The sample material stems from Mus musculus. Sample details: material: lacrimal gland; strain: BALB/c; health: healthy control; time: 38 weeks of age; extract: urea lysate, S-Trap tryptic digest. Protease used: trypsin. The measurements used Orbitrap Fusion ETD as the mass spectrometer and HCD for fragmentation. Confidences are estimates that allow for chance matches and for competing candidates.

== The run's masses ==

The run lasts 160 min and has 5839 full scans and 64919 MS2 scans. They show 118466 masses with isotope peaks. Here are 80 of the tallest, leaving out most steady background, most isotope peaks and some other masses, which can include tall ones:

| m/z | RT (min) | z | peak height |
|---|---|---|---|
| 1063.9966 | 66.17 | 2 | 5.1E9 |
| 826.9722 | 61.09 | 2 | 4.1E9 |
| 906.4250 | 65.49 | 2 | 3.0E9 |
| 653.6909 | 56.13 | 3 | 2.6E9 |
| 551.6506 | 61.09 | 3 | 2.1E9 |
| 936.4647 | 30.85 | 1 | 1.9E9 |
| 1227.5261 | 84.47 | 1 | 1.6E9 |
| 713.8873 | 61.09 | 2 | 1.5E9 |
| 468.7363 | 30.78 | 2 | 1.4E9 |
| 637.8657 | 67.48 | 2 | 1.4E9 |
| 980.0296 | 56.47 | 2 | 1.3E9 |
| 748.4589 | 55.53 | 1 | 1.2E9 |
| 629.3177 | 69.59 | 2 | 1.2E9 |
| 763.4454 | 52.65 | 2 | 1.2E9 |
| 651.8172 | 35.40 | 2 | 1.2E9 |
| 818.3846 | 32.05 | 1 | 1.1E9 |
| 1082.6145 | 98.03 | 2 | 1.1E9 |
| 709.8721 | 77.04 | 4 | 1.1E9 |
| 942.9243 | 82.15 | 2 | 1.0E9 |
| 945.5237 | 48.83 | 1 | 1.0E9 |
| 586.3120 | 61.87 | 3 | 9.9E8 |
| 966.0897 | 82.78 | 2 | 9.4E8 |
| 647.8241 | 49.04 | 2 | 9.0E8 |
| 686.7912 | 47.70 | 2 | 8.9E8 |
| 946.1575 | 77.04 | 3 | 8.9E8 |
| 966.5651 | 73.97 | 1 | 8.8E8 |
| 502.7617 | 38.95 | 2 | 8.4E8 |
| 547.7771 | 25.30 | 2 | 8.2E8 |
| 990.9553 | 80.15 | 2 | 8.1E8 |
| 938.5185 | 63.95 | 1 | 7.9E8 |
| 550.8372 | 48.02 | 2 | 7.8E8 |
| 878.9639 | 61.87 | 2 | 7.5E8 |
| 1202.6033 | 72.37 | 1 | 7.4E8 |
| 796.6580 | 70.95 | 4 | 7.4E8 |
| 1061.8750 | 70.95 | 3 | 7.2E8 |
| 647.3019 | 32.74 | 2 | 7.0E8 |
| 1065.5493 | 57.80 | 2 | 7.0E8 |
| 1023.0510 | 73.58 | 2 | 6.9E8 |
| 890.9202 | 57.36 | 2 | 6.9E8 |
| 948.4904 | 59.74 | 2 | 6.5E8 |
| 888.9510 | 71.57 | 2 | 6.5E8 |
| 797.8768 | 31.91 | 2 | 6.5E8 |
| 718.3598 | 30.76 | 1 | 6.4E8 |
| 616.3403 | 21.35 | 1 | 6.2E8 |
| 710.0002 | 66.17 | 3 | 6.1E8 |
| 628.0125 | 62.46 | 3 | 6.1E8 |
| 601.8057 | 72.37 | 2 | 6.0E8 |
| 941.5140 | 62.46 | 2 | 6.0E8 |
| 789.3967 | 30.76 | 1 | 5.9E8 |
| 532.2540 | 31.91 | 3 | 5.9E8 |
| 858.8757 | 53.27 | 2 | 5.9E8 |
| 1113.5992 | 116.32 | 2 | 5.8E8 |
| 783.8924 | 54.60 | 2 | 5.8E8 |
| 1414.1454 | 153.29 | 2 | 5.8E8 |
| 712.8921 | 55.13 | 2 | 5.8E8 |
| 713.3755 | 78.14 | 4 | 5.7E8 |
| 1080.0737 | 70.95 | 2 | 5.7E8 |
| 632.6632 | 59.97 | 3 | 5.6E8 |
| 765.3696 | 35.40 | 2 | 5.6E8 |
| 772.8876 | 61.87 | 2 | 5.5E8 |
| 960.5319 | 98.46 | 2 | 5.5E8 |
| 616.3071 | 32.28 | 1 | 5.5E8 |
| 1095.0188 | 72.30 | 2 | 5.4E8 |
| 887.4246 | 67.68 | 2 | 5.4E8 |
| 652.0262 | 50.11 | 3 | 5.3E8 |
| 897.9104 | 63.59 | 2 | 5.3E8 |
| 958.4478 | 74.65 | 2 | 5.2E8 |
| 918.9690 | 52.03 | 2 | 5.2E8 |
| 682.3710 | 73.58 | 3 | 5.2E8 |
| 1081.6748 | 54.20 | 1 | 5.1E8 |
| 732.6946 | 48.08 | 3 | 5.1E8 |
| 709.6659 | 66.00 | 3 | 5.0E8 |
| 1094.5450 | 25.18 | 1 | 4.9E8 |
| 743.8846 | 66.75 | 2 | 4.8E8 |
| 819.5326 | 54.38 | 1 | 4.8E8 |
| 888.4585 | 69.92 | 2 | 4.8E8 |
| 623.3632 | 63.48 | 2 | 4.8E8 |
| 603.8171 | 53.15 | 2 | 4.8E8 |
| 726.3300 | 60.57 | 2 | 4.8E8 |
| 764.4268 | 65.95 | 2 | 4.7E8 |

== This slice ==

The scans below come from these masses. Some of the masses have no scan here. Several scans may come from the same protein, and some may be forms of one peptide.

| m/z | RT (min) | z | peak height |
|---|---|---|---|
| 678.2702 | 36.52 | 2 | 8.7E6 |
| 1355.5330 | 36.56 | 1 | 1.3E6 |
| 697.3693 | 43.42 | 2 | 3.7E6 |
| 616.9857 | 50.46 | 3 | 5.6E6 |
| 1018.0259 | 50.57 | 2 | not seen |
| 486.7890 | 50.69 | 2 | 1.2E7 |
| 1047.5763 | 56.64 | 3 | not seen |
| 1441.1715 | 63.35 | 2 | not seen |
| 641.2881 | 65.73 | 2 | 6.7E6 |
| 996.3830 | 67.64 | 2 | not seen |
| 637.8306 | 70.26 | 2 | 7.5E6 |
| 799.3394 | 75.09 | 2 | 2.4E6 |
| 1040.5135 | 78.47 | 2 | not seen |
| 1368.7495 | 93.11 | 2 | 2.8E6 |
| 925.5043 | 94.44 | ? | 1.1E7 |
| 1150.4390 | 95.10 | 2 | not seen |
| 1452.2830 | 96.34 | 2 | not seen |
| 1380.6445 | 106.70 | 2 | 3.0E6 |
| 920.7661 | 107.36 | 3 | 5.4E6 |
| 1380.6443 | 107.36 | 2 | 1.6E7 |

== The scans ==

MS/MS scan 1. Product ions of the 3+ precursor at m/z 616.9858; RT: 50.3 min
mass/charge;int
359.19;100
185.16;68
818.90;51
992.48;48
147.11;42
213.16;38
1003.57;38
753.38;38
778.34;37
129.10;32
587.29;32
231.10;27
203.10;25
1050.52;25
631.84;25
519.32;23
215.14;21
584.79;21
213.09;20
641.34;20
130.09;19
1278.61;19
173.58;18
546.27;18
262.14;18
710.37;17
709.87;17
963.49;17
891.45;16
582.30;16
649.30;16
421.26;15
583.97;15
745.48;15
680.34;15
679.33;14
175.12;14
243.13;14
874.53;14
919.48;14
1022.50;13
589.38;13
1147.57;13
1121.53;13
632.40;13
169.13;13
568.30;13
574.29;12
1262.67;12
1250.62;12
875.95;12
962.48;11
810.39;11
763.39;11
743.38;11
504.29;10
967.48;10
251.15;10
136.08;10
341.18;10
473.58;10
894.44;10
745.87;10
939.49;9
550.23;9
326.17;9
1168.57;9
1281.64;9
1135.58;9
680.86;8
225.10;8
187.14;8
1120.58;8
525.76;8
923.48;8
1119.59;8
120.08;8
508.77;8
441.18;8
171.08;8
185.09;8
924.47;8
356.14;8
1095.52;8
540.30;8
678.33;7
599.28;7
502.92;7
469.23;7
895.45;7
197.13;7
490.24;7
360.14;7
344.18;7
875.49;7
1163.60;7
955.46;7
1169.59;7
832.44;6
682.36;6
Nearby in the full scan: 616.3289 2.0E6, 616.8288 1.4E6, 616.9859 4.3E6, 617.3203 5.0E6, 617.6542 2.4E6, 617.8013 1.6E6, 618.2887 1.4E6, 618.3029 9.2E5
Best match: VLMSHLGRPDGVPMPDK, secure, 99%
Protein: Phosphoglycerate kinase 1 (Pgk1, P09411)
Peak annotations: 129.10 y1-H2O; 130.09 y1-NH3; 147.11 y1; 185.16 a2; 213.16 b2; 262.14 y2; 341.18 y3-H2O; 356.14 internal MSH; 359.19 y3; 441.18 internal PMPD; 469.23 y9-H2O 2+; 490.24 y4; 540.30 a5; 546.27 y15 3+; 568.30 b5; 582.30 b11 2+; 583.97 y16 3+; 584.79 y11 2+; 587.29 y5; 631.84 b12 2+; 641.34 y12 2+; 709.87 y13 2+; 710.37 y13 2+ isotope; 743.38 y7; 753.38 y14 2+; 810.39 y15-NH3 2+; 818.90 y15 2+; 955.46 y9; 1163.60 b11; 1168.57 y11; 1262.67 b12

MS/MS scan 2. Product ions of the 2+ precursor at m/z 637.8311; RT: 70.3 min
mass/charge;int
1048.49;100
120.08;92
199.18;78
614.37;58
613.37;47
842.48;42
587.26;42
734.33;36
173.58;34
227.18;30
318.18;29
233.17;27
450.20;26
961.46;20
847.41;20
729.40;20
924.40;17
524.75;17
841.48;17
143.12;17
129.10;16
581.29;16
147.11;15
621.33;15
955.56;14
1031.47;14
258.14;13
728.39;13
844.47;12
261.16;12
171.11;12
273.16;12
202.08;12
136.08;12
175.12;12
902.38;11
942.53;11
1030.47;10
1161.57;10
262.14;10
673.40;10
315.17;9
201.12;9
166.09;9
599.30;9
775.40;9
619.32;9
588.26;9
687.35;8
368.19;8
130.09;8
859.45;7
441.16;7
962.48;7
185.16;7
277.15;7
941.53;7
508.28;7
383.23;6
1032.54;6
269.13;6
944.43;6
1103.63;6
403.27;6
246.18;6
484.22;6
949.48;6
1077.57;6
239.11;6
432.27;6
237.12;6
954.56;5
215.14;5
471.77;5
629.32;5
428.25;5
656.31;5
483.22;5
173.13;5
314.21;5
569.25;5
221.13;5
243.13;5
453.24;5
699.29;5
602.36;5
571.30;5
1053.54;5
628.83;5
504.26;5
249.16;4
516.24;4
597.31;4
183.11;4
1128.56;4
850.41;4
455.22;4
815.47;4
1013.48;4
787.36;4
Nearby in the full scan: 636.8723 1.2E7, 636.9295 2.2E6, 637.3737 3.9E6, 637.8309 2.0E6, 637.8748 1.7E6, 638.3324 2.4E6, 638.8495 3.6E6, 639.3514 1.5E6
Best match: LLSNLFHGMDK, secure, 99%
Protein: Eukaryotic translation initiation factor 3 subunit M (Eif3m, Q99JX4)
Peak annotations: 120.08 imm(F); 129.10 y1-H2O; 130.09 y1-NH3; 147.11 y1; 173.13 internal LS-CO; 183.11 internal LS-H2O; 199.18 a2; 201.12 internal LS; 202.08 internal SN; 227.18 b2; 233.17 internal LF-CO; 261.16 internal LF; 262.14 y2; 314.21 b3; 315.17 internal LSN; 428.25 b4; 441.16 internal HGMD; 450.20 y4; 516.24 y9-NH3 2+; 524.75 y9 2+; 569.25 y5-H2O; 581.29 y10 2+; 587.26 y5; 628.83 precursor-H2O 2+; 629.32 precursor-NH3 2+; 734.33 y6; 847.41 y7; 944.43 y8-NH3; 961.46 y8; 1030.47 y9-H2O; 1031.47 y9-NH3; 1048.49 y9; 1128.56 b10; 1161.57 y10

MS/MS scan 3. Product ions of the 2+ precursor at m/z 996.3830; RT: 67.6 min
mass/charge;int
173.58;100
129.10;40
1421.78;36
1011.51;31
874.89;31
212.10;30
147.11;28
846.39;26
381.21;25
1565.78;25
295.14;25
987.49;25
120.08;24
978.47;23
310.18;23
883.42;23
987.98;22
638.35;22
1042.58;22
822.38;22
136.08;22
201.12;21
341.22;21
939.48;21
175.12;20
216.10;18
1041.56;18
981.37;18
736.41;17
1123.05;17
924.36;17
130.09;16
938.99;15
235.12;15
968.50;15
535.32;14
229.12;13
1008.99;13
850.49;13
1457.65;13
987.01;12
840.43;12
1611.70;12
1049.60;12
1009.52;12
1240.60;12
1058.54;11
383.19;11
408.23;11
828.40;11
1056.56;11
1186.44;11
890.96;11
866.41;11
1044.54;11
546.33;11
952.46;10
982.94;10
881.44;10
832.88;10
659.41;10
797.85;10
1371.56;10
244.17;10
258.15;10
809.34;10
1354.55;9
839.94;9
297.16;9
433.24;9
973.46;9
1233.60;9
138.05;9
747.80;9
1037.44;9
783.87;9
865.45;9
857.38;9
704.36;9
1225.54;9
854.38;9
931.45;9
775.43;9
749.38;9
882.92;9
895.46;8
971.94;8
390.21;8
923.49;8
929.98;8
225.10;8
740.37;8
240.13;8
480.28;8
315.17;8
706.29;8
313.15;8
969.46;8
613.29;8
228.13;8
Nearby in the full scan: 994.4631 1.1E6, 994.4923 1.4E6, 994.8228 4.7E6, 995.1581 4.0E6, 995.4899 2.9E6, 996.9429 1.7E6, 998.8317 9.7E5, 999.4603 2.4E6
Best match: TNVDQTM(+15.99)C(+45.99)LDINEC(+45.99)ER, probable, 90%
Protein: Fibrillin-1 (Fbn1, Q61554)
Peak annotations: 175.12 y1; 216.10 b2; 297.16 b3-H2O; 315.17 b3; 809.34 y6; 924.36 y7; 1037.44 y8; 1186.44 y9

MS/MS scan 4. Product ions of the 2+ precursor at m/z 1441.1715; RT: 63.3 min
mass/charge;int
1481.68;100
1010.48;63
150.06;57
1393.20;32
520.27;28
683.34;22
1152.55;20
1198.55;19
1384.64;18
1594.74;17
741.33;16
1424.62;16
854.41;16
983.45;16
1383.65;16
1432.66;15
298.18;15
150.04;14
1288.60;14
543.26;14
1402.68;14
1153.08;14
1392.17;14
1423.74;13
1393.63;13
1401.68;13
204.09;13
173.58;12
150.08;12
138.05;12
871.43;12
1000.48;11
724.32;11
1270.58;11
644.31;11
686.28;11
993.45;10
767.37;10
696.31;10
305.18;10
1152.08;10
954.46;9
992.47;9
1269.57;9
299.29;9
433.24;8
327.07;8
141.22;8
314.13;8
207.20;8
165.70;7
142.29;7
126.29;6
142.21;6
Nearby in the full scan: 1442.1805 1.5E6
Best match: SPIMNTNLETGELPGESTPTEYSQSAK, secure, 99%
Protein: Chloride channel CLIC-like protein 1 (Clcc1, Q99LI2)
Peak annotations: 298.18 b3; 305.18 y3; 433.24 y4; 520.27 y5; 543.26 b5; 644.31 b6; 683.34 y6; 741.33 y14 2+; 854.41 b8-NH3; 871.43 b8; 983.45 b9-NH3; 992.47 y9-H2O; 993.45 y9-NH3; 1000.48 b9; 1010.48 y9; 1198.55 y11; 1269.57 b12-H2O; 1270.58 b12-NH3; 1383.65 b13-NH3; 1384.64 y13; 1432.66 precursor-NH3 2+; 1481.68 y14; 1594.74 y15

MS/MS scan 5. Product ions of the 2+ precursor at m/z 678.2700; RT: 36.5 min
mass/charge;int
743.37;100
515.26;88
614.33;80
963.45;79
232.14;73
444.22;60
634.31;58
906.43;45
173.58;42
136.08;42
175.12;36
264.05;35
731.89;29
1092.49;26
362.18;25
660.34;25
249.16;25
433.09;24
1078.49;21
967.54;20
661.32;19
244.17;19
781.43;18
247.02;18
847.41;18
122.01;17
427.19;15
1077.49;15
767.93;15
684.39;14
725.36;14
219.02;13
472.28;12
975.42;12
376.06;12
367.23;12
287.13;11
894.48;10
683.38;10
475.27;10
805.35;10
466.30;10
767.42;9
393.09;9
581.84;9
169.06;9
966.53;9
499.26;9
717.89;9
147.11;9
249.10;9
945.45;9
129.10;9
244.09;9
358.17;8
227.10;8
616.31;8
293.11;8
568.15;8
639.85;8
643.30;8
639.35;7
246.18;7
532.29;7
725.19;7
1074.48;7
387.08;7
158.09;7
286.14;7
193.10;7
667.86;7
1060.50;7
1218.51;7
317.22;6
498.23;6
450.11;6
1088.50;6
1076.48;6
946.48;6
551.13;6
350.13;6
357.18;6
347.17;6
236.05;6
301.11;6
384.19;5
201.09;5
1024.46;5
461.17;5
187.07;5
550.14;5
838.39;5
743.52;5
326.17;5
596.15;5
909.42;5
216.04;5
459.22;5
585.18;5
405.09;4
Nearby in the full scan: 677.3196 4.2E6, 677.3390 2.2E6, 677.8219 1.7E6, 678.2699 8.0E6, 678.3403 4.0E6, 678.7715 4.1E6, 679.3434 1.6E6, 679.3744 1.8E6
Best match: C(+45.99)NEGYEVAPDGR, secure, 99%
Protein: Fibrillin-1 (Fbn1, Q61554)
Peak annotations: 122.01 a1; 136.08 imm(Y); 158.09 y1-NH3; 169.06 internal EG-H2O; 175.12 y1; 187.07 internal EG; 232.14 y2; 236.05 a2; 244.09 internal NE; 247.02 b2-NH3; 264.05 b2; 293.11 internal YE; 301.11 internal NEG; 347.17 y3; 350.13 internal EGY; 376.06 b3-NH3; 393.09 b3; 427.19 y4-NH3; 433.09 b4-NH3; 444.22 y4; 450.11 b4; 498.23 y5-NH3; 515.26 y5; 596.15 b5-NH3; 614.33 y6; 725.19 b6-NH3; 725.36 y7-H2O; 743.37 y7; 906.43 y8; 963.45 y9; 1074.48 y10-H2O; 1092.49 y10

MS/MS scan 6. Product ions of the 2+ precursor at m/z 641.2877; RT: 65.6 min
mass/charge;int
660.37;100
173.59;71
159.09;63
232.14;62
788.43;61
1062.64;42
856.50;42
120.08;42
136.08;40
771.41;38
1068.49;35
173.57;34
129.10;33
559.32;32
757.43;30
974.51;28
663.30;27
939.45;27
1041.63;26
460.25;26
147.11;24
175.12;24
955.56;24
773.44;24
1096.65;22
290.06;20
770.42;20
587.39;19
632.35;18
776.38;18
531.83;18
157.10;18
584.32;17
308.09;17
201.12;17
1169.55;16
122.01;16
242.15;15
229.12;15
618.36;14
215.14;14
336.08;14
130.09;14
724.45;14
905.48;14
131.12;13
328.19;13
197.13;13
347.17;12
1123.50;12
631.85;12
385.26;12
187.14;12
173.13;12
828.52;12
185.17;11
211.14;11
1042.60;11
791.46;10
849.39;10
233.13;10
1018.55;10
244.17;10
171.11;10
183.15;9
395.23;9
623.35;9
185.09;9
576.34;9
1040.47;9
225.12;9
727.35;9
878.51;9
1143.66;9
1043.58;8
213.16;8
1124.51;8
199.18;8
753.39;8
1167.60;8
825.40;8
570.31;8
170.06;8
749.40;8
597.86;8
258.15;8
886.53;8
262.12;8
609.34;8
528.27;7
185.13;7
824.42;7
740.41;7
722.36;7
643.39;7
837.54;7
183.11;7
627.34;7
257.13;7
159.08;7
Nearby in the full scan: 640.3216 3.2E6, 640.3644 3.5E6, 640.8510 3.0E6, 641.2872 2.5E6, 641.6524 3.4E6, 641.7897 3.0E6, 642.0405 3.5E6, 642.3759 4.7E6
Best match: GTC(+45.99)WQTVIDGR, secure, 99%
Protein: Fibrillin-1 (Fbn1, Q61554)
Peak annotations: 159.08 b2; 159.09 imm(W); 175.12 y1; 232.14 y2; 290.06 b3-H2O; 328.19 internal VID; 347.17 y3; 460.25 y4; 559.32 y5; 660.37 y6; 770.42 y7-H2O; 771.41 y7-NH3; 788.43 y7; 974.51 y8; 1123.50 y9
Likely also present: APGPGLAQGLPQLHSLVLR/3 at m/z 642.04, with 587.39 y5; 724.45 y6; 749.40 b9; 837.54 y7; 1062.64 y9

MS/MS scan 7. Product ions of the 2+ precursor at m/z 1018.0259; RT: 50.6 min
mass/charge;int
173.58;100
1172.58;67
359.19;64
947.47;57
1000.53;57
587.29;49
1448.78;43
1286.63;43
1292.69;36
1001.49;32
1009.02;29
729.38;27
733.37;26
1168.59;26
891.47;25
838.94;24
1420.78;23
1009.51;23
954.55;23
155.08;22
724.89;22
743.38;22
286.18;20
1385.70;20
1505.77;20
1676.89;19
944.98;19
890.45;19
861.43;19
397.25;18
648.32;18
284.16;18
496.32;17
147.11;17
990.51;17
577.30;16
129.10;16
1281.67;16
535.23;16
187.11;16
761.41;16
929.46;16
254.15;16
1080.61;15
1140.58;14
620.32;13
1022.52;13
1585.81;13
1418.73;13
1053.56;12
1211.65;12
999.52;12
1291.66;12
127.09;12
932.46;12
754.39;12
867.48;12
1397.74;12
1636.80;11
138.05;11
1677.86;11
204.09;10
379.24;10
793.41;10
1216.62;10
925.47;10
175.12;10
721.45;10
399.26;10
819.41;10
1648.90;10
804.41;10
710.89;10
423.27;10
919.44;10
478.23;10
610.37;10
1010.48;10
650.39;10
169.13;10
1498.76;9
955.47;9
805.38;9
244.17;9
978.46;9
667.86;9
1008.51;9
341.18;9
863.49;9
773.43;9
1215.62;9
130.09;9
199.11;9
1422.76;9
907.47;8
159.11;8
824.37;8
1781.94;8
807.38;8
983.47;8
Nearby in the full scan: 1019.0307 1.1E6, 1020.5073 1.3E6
Compared with scan 1, the neutral mass is about 186.10 Da heavier. The peaks in common include that scan's y1, y3, y5, y7, y9 and y11. Shifted by that mass, divided by the ion's charge: scan 1's b2 to 399.26 (b4 here), b5 to 754.39 (b7 here), b12 to 1448.78 (b14 here), b12 2+ to 724.89 (b14 2+ here).
Best match: SVVLMSHLGRPDGVPMPDK, secure, 99%
Protein: Phosphoglycerate kinase 1 (Pgk1, P09411)
Peak annotations: 129.10 y1-H2O; 130.09 y1-NH3; 147.11 y1; 159.11 a2; 187.11 b2; 254.15 internal GVP; 286.18 b3; 341.18 y3-H2O; 359.19 y3; 399.26 b4; 478.23 y9 2+; 587.29 y5; 724.89 b14 2+; 743.38 y7; 754.39 b7; 773.43 b15 2+; 838.94 b16 2+; 867.48 b8; 944.98 b18 2+; 955.47 y9; 1009.02 precursor-H2O 2+; 1009.51 precursor-NH3 2+; 1080.61 b10; 1168.59 y11; 1281.67 y12; 1292.69 b12; 1418.73 y13; 1420.78 a14; 1448.78 b14; 1505.77 y14; 1636.80 y15; 1676.89 b16

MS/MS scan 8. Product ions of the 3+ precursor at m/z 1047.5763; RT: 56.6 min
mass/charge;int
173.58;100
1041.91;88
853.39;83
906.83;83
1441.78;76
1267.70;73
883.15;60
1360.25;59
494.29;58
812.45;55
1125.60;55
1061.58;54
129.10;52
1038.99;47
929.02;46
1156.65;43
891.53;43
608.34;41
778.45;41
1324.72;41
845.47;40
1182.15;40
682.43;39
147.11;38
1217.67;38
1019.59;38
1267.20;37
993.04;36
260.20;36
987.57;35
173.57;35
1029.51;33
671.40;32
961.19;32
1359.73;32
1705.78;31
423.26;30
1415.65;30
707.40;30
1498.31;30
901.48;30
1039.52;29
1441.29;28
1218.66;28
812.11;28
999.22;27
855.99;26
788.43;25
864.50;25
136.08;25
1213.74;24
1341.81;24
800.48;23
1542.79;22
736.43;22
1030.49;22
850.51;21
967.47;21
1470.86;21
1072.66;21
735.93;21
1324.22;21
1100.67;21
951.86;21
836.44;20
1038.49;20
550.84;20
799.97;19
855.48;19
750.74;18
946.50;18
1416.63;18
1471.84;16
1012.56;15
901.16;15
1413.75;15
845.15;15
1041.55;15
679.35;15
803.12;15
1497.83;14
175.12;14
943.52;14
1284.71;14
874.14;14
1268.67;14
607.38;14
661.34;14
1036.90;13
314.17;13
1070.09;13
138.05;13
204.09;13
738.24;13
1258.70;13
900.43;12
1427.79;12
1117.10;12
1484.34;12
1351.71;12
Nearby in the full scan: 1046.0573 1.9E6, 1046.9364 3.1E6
Best match: ALEVIRPAHILQEKEEQHQLAVNAYLK, secure, 99%
Protein: Eukaryotic translation initiation factor 3 subunit A (Eif3a, P23116)
Peak annotations: 129.10 y1-H2O; 136.08 imm(Y); 147.11 y1; 260.20 y2; 314.17 b3; 423.26 y3; 494.29 y4; 550.84 b10 2+; 607.38 b11 2+; 608.34 y5; 671.40 b12 2+; 682.43 b6; 707.40 y6; 735.93 b13 2+; 778.45 y7; 799.97 b14 2+; 800.48 b14 2+ isotope; 850.51 b8; 855.48 b15-H2O 2+; 855.99 b15-NH3 2+; 864.50 b15 2+; 891.53 y8; 929.02 b16 2+; 987.57 b9; 993.04 b17 2+; 1019.59 y9; 1041.91 precursor-NH3 3+; 1061.58 b18 2+; 1072.66 a10; 1100.67 b10; 1117.10 b19-NH3 2+; 1125.60 b19 2+; 1156.65 y10; 1182.15 b20 2+; 1213.74 b11; 1217.67 b21 2+; 1258.70 b22-NH3 2+; 1267.20 b22 2+; 1267.70 y11-NH3; 1284.71 y11; 1324.22 b23 2+; 1324.72 b23 2+ isotope; 1341.81 b12; 1359.73 b24 2+; 1413.75 y12; 1441.29 b25 2+; 1441.78 b25 2+ isotope; 1470.86 b13; 1497.83 b26 2+; 1542.79 y13

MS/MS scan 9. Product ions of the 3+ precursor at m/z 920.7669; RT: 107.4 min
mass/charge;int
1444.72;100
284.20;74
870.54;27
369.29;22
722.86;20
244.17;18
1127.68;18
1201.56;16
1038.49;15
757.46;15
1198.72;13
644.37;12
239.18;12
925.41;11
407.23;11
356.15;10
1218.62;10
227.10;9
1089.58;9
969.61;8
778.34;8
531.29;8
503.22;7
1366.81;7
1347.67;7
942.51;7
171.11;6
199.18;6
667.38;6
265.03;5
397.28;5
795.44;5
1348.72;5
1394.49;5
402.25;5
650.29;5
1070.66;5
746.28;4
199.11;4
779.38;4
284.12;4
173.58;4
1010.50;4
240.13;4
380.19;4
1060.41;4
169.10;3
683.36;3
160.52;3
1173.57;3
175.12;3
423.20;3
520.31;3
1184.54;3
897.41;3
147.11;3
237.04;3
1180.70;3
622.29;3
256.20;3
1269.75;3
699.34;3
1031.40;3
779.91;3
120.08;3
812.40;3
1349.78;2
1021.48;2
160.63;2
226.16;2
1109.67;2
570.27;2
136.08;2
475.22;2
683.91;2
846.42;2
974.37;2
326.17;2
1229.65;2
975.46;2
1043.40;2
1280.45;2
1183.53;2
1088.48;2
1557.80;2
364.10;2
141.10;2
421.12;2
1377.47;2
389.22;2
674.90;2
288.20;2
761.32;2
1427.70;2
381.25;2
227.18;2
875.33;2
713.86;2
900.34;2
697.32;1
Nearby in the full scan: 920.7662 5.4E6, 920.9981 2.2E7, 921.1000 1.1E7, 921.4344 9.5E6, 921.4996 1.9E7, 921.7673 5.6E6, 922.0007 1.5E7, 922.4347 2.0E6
Best match: DC(+45.99)VGPEVENAC(+45.99)ANPAAGTVILLENLR, secure, 99%
Protein: Phosphoglycerate kinase 1 (Pgk1, P09411)
Peak annotations: 175.12 y1; 237.04 a2; 240.13 internal PAA; 265.03 b2; 284.12 internal GPE; 288.20 y2; 326.17 internal PEV; 364.10 b3; 402.25 y3; 421.12 b4; 531.29 y4; 644.37 y5; 674.90 y13-H2O 2+; 683.91 y13 2+; 746.28 b7; 757.46 y6; 870.54 y7; 875.33 b8; 969.61 y8; 1060.41 b10; 1070.66 y9; 1109.67 y10-H2O; 1127.68 y10; 1180.70 y11-H2O; 1198.72 y11; 1269.75 y12; 1280.45 b12; 1349.78 y13-NH3; 1366.81 y13; 1377.47 b13-NH3; 1394.49 b13
Likely also present: LGLIPEEFFQFLYPK/2 at m/z 921.00, with 147.11 y1; 171.11 b2; 244.17 y2; 284.20 b3; 397.28 b4; 407.23 y3; 520.31 y4; 667.38 y5; 795.44 y6; 942.51 y7; 1089.58 y8; 1218.62 y9; 1347.67 y10; 1444.72 y11; 1557.80 y12

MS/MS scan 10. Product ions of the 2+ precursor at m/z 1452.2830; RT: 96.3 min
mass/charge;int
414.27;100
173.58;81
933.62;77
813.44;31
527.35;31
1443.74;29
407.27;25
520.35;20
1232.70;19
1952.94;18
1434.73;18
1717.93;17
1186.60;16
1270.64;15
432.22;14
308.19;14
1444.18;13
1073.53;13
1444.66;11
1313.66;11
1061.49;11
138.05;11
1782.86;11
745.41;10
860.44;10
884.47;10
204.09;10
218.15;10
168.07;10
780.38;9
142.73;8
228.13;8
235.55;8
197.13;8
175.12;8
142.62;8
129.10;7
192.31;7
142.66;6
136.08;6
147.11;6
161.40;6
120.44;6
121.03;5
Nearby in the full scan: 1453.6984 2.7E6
Best match: STSYPSLLSHLTSMYLSTPPLVLPVAK picked at isotope +1, probable, 90%
Protein: Alpha-mannosidase 2x (Man2a2, Q8BRK9)
Peak annotations: 129.10 y1-H2O; 136.08 imm(Y); 147.11 y1; 218.15 y2; 308.19 internal PPL; 407.27 internal PPLV; 414.27 y4; 520.35 internal PPLVL; 527.35 y5; 933.62 y9; 1073.53 b10; 1186.60 b11; 1232.70 y23 2+

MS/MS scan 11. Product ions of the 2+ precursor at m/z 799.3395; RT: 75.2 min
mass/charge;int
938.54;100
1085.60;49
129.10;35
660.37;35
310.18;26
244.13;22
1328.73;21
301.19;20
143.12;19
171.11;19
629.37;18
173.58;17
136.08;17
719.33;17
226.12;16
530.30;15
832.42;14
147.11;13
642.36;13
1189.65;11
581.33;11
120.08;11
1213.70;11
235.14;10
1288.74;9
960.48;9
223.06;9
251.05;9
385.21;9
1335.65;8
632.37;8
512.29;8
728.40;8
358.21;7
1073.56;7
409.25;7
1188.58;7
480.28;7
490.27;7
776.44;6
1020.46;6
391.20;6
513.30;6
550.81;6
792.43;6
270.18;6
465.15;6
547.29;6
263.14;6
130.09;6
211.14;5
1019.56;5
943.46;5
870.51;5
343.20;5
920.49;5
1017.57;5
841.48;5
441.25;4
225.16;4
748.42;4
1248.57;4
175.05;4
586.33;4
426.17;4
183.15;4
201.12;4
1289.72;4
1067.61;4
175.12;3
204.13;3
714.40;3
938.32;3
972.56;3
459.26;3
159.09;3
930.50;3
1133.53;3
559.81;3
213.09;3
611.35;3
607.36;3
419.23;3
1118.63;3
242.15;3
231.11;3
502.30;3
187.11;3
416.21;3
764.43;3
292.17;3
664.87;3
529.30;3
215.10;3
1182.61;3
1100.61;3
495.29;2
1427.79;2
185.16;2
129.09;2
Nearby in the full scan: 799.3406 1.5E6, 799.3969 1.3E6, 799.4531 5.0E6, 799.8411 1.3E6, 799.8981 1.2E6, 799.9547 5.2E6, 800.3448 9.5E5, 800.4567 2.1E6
Best match: TC(+45.99)VDINEC(+45.99)VLDPGK, probable, 90%
Protein: Fibrillin-1 (Fbn1, Q61554)
Peak annotations: 129.10 y1-H2O; 130.09 y1-NH3; 147.11 y1; 187.11 y2-NH3; 204.13 y2; 223.06 a2; 251.05 b2; 301.19 y3; 416.21 y4; 465.15 b4; 529.30 y5; 1020.46 y9; 1133.53 y10; 1248.57 y11
Likely also present: GLVDKFPLFTAVYK/2 at m/z 799.45, with 171.11 b2; 270.18 b3; 310.18 y2; 385.21 b4; 409.25 y3; 480.28 y4; 581.33 y5; 660.37 b6; 728.40 y6; 841.48 y7; 870.51 b8; 938.54 y8; 1017.57 b9; 1085.60 y9; 1118.63 b10; 1213.70 y10; 1288.74 b12; 1328.73 y11; 1427.79 y12

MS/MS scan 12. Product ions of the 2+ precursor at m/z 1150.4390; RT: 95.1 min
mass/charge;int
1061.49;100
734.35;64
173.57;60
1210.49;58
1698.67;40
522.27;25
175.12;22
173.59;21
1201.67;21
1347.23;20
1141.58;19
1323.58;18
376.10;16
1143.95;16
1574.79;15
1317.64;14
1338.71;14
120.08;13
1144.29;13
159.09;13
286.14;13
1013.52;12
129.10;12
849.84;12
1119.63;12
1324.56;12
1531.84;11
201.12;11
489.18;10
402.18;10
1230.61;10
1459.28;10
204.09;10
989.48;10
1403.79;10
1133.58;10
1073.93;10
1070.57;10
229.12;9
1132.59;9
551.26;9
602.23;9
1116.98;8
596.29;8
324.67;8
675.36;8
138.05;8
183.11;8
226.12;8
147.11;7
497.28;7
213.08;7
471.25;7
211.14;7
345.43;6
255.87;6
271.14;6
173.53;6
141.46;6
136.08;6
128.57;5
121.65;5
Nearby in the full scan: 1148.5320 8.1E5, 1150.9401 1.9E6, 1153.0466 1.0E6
Best match: GEGWGDPC(+45.99)ELC(+45.99)PTEPDEAFR, probable, 90%
Protein: Fibrillin-1 (Fbn1, Q61554)
Peak annotations: 120.08 imm(F); 159.09 imm(W); 175.12 y1; 376.10 internal PC(+45.99)E; 522.27 y4; 602.23 b6; 734.35 y6; 849.84 y14 2+; 1061.49 y9; 1210.49 y10; 1323.58 y11; 1698.67 y14

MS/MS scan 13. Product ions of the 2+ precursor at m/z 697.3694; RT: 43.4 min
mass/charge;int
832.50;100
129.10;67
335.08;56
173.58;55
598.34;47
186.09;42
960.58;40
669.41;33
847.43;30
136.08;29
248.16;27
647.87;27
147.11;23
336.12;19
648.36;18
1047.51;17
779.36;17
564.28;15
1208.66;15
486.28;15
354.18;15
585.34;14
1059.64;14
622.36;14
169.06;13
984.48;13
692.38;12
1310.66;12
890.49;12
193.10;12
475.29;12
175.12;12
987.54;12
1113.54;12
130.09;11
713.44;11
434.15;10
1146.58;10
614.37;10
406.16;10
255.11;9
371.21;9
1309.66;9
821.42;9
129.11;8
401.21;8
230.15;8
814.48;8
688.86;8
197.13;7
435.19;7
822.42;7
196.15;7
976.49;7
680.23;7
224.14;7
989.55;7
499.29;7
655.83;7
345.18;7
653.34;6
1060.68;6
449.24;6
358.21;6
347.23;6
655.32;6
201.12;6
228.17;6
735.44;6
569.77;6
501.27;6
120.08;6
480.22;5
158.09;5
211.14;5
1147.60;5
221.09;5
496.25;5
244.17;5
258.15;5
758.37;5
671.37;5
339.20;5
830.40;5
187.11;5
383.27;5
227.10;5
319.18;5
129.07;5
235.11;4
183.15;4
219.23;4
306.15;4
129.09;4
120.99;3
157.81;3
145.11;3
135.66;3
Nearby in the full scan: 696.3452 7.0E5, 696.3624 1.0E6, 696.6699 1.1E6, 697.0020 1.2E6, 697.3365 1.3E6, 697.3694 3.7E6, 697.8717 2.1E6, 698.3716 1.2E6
Best match: GQC(+45.99)VKPLFGAVTK, secure, 99%
Protein: Fibrillin-1 (Fbn1, Q61554)
Peak annotations: 120.08 imm(F); 129.10 y1-H2O; 130.09 y1-NH3; 147.11 y1; 158.09 a2; 169.06 b2-NH3; 186.09 b2; 230.15 y2-H2O; 248.16 y2; 335.08 b3; 347.23 y3; 358.21 internal PLF; 406.16 a4; 434.15 b4; 475.29 y5; 480.22 b9-NH3 2+; 486.28 internal PLFGA; 585.34 internal PLFGAV; 622.36 y6; 688.86 precursor-NH3 2+; 735.44 y7; 814.48 y8-H2O; 832.50 y8; 960.58 y9; 976.49 b9; 1047.51 b10; 1059.64 y10; 1146.58 b11; 1208.66 y11
Likely also present: KTDGVYDPVEYEKYPER/3 at m/z 696.67, with 175.12 y1; 345.18 b3; 401.21 y3; 501.27 b5; 564.28 y4; 692.38 y5; 779.36 b7; 984.48 y7

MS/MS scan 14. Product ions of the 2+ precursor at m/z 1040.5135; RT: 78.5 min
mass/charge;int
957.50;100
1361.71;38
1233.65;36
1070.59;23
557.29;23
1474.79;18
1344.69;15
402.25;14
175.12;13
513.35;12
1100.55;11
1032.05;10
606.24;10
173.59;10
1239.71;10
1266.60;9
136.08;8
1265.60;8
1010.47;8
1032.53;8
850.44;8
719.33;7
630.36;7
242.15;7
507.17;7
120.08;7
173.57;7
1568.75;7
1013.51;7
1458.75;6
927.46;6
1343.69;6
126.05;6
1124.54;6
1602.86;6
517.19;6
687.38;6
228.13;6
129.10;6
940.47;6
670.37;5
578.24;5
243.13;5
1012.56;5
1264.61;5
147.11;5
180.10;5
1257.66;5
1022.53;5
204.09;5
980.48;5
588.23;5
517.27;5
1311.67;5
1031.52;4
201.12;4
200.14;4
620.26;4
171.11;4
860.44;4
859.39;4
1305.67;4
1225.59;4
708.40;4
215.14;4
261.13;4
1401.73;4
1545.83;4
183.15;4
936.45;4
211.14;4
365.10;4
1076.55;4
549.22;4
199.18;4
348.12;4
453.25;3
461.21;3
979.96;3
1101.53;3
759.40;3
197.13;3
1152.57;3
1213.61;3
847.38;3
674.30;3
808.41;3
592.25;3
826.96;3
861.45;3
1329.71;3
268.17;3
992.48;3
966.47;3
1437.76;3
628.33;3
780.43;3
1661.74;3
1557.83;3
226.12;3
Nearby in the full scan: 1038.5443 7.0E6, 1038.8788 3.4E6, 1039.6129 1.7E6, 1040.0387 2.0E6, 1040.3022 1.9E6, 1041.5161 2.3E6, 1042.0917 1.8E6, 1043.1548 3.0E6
Best match: VAASC(+45.99)GAIQYIPTELDQVR, secure, 99%
Protein: Eukaryotic translation initiation factor 3 subunit M (Eif3m, Q99JX4)
Peak annotations: 136.08 imm(Y); 171.11 b2; 175.12 y1; 183.15 internal IP-CO; 200.14 internal QV-CO; 211.14 internal IP; 215.14 internal EL-CO; 228.13 internal QV; 242.15 b3; 243.13 internal EL; 365.10 internal ASC(+45.99)G; 402.25 y3; 517.19 b6-H2O; 517.27 y4; 578.24 a7; 588.23 b7-H2O; 606.24 b7; 630.36 y5; 719.33 b8; 759.40 y6; 847.38 b9; 940.47 y8-NH3; 957.50 y8; 1031.52 precursor-H2O 2+; 1070.59 y9; 1233.65 y10; 1343.69 y11-H2O; 1344.69 y11-NH3; 1361.71 y11; 1474.79 y12; 1545.83 y13; 1602.86 y14

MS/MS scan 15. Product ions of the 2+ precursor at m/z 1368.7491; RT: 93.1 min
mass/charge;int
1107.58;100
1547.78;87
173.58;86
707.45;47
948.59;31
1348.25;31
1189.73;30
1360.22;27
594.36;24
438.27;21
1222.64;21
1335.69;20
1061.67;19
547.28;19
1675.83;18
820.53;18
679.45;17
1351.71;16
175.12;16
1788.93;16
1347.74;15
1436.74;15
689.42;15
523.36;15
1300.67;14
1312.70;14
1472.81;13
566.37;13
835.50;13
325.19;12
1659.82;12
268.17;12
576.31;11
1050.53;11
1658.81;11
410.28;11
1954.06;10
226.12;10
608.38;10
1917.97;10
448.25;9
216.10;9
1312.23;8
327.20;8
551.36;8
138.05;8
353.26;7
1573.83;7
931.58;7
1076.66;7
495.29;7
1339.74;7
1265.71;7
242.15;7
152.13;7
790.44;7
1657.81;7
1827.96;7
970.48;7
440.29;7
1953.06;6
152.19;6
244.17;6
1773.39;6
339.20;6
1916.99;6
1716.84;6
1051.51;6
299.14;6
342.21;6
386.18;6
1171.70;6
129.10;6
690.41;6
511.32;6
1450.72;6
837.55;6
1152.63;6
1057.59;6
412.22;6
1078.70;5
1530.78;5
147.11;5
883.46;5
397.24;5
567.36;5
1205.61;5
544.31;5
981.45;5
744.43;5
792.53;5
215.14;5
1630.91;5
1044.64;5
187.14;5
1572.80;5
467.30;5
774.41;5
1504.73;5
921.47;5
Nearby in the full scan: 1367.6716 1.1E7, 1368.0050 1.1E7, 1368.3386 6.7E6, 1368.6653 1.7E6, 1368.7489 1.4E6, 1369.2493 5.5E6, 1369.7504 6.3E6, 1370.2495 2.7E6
Best match: LPGLGLGVLQLQPDLDGPYTLQSSVR, secure, 99%
Protein: Alpha-mannosidase 2x (Man2a2, Q8BRK9)
Peak annotations: 175.12 y1; 187.14 internal TL-CO; 215.14 internal TL; 216.10 internal QS; 226.12 internal QP; 242.15 internal LQ; 268.17 b3; 325.19 internal PGLG; 327.20 internal GLGV; 339.20 internal LQP; 410.28 a5; 438.27 b5; 448.25 y4; 495.29 internal PGLGLG; 523.36 a6; 551.36 b6; 576.31 y5; 608.38 b7; 679.45 a8; 707.45 b8; 790.44 y7; 792.53 a9; 820.53 b9; 948.59 b10; 1044.64 b11-NH3; 1061.67 b11; 1107.58 y10; 1189.73 b12; 1312.23 y25 2+; 1335.69 y12; 1360.22 precursor-NH3 2+; 1450.72 y13; 1547.78 y14; 1657.81 y15-H2O; 1658.81 y15-NH3; 1659.82 y15-NH3 isotope; 1675.83 y15; 1788.93 y16; 1916.99 y17

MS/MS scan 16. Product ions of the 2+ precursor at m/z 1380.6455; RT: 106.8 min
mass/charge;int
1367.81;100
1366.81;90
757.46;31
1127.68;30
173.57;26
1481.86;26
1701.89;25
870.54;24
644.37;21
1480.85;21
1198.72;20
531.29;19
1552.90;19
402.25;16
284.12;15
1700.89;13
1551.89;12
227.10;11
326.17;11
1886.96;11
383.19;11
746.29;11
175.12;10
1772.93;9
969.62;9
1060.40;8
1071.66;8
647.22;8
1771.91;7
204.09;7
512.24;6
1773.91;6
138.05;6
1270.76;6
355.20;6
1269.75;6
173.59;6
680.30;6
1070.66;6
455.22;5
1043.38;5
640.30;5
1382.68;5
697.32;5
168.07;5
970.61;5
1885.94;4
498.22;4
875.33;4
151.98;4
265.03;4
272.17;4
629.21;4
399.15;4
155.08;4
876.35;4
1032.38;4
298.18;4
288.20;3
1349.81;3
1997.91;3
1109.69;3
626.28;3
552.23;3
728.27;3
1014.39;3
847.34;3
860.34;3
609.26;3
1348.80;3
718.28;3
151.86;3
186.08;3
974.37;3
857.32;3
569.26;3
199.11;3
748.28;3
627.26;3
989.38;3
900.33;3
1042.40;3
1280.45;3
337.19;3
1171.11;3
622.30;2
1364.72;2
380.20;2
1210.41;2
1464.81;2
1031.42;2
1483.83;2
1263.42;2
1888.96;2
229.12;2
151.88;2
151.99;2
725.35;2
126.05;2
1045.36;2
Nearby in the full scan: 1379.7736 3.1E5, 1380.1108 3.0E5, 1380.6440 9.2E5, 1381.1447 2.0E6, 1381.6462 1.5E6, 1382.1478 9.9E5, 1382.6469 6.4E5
Same neutral mass as scan 9, in a different charge state. Recurring here: that scan's y6, y7, y8, y9, y10, y11, y12 and y13.
Best match: DC(+45.99)VGPEVENAC(+45.99)ANPAAGTVILLENLR, secure, 99%
Protein: Phosphoglycerate kinase 1 (Pgk1, P09411)
Peak annotations: 155.08 internal GP; 175.12 y1; 199.11 internal PE-CO; 227.10 internal PE; 229.12 internal EV; 265.03 b2; 284.12 internal GPE; 288.20 y2; 326.17 internal PEV; 383.19 internal VGPE; 402.25 y3; 455.22 internal PEVE; 531.29 y4; 569.26 internal PEVEN; 629.21 b6-H2O; 640.30 internal PEVENA; 644.37 y5; 647.22 b6; 728.27 b7-H2O; 746.29 b7; 757.46 y6; 847.34 a8; 857.32 b8-H2O; 870.54 y7; 875.33 b8; 969.62 y8; 989.38 b9; 1042.40 b10-H2O; 1043.38 b10-NH3; 1060.40 b10; 1070.66 y9; 1127.68 y10; 1198.72 y11; 1263.42 b12-NH3; 1269.75 y12; 1270.76 y12 isotope; 1280.45 b12; 1348.80 y13-H2O; 1349.81 y13-H2O isotope; 1366.81 y13; 1367.81 y13 isotope; 1480.85 y14; 1481.86 y14 isotope; 1551.89 y15; 1552.90 y15 isotope; 1700.89 y16; 1701.89 y16 isotope; 1771.91 y17; 1772.93 y17 isotope

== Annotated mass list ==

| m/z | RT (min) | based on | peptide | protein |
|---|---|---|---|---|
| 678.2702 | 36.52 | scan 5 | C(+45.99)NEGYEVAPDGR | Fbn1 |
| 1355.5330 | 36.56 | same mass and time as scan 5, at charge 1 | C(+45.99)NEGYEVAPDGR | Fbn1 |
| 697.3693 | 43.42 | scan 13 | GQC(+45.99)VKPLFGAVTK | Fbn1 |
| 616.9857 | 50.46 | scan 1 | VLMSHLGRPDGVPMPDK | Pgk1 |
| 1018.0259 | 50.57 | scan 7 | SVVLMSHLGRPDGVPMPDK | Pgk1 |
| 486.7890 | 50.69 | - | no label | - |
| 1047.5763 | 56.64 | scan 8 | ALEVIRPAHILQEKEEQHQLAVNAYLK | Eif3a |
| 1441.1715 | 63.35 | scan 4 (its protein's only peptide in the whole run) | SPIMNTNLETGELPGESTPTEYSQSAK | Clcc1 (rests on one peptide) |
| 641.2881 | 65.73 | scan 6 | GTC(+45.99)WQTVIDGR | Fbn1 |
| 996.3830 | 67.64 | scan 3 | TNVDQTM(+15.99)C(+45.99)LDINEC(+45.99)ER | Fbn1 |
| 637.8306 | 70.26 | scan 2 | LLSNLFHGMDK | Eif3m |
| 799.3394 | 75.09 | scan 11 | TC(+45.99)VDINEC(+45.99)VLDPGK | Fbn1 |
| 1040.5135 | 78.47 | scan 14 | VAASC(+45.99)GAIQYIPTELDQVR | Eif3m |
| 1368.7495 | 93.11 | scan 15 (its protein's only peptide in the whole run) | LPGLGLGVLQLQPDLDGPYTLQSSVR | Man2a2 (rests on one peptide) |
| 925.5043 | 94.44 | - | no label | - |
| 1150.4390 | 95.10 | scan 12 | GEGWGDPC(+45.99)ELC(+45.99)PTEPDEAFR | Fbn1 |
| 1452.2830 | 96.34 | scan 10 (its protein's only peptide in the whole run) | STSYPSLLSHLTSMYLSTPPLVLPVAK picked at isotope +1 | Man2a2 (rests on one peptide) |
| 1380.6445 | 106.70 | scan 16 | DC(+45.99)VGPEVENAC(+45.99)ANPAAGTVILLENLR | Pgk1 |
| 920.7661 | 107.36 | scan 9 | DC(+45.99)VGPEVENAC(+45.99)ANPAAGTVILLENLR | Pgk1 |
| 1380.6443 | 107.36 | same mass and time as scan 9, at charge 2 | DC(+45.99)VGPEVENAC(+45.99)ANPAAGTVILLENLR | Pgk1 |

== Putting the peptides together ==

- Scans 1, 7, 9 and 16: 3 peptides of Phosphoglycerate kinase 1 (Pgk1, P09411). These scans cover residues 57-75 and 98-123 of its 417 residues.
- Scans 2 and 14: 2 peptides of Eukaryotic translation initiation factor 3 subunit M (Eif3m, Q99JX4). These scans cover residues 105-115 and 130-148 of its 374 residues.
- Scans 3, 5, 6, 11, 12 and 13: 6 peptides of Fibrillin-1 (Fbn1, Q61554). These scans cover residues 670-682, 853-863, 1884-1899, 1960-1985 and 2091-2110 of its 2873 residues.
- Scans 10 and 15: 2 peptides of Alpha-mannosidase 2x (Man2a2, Q8BRK9). These scans cover residues 710-735 and 1007-1033 of its 1152 residues.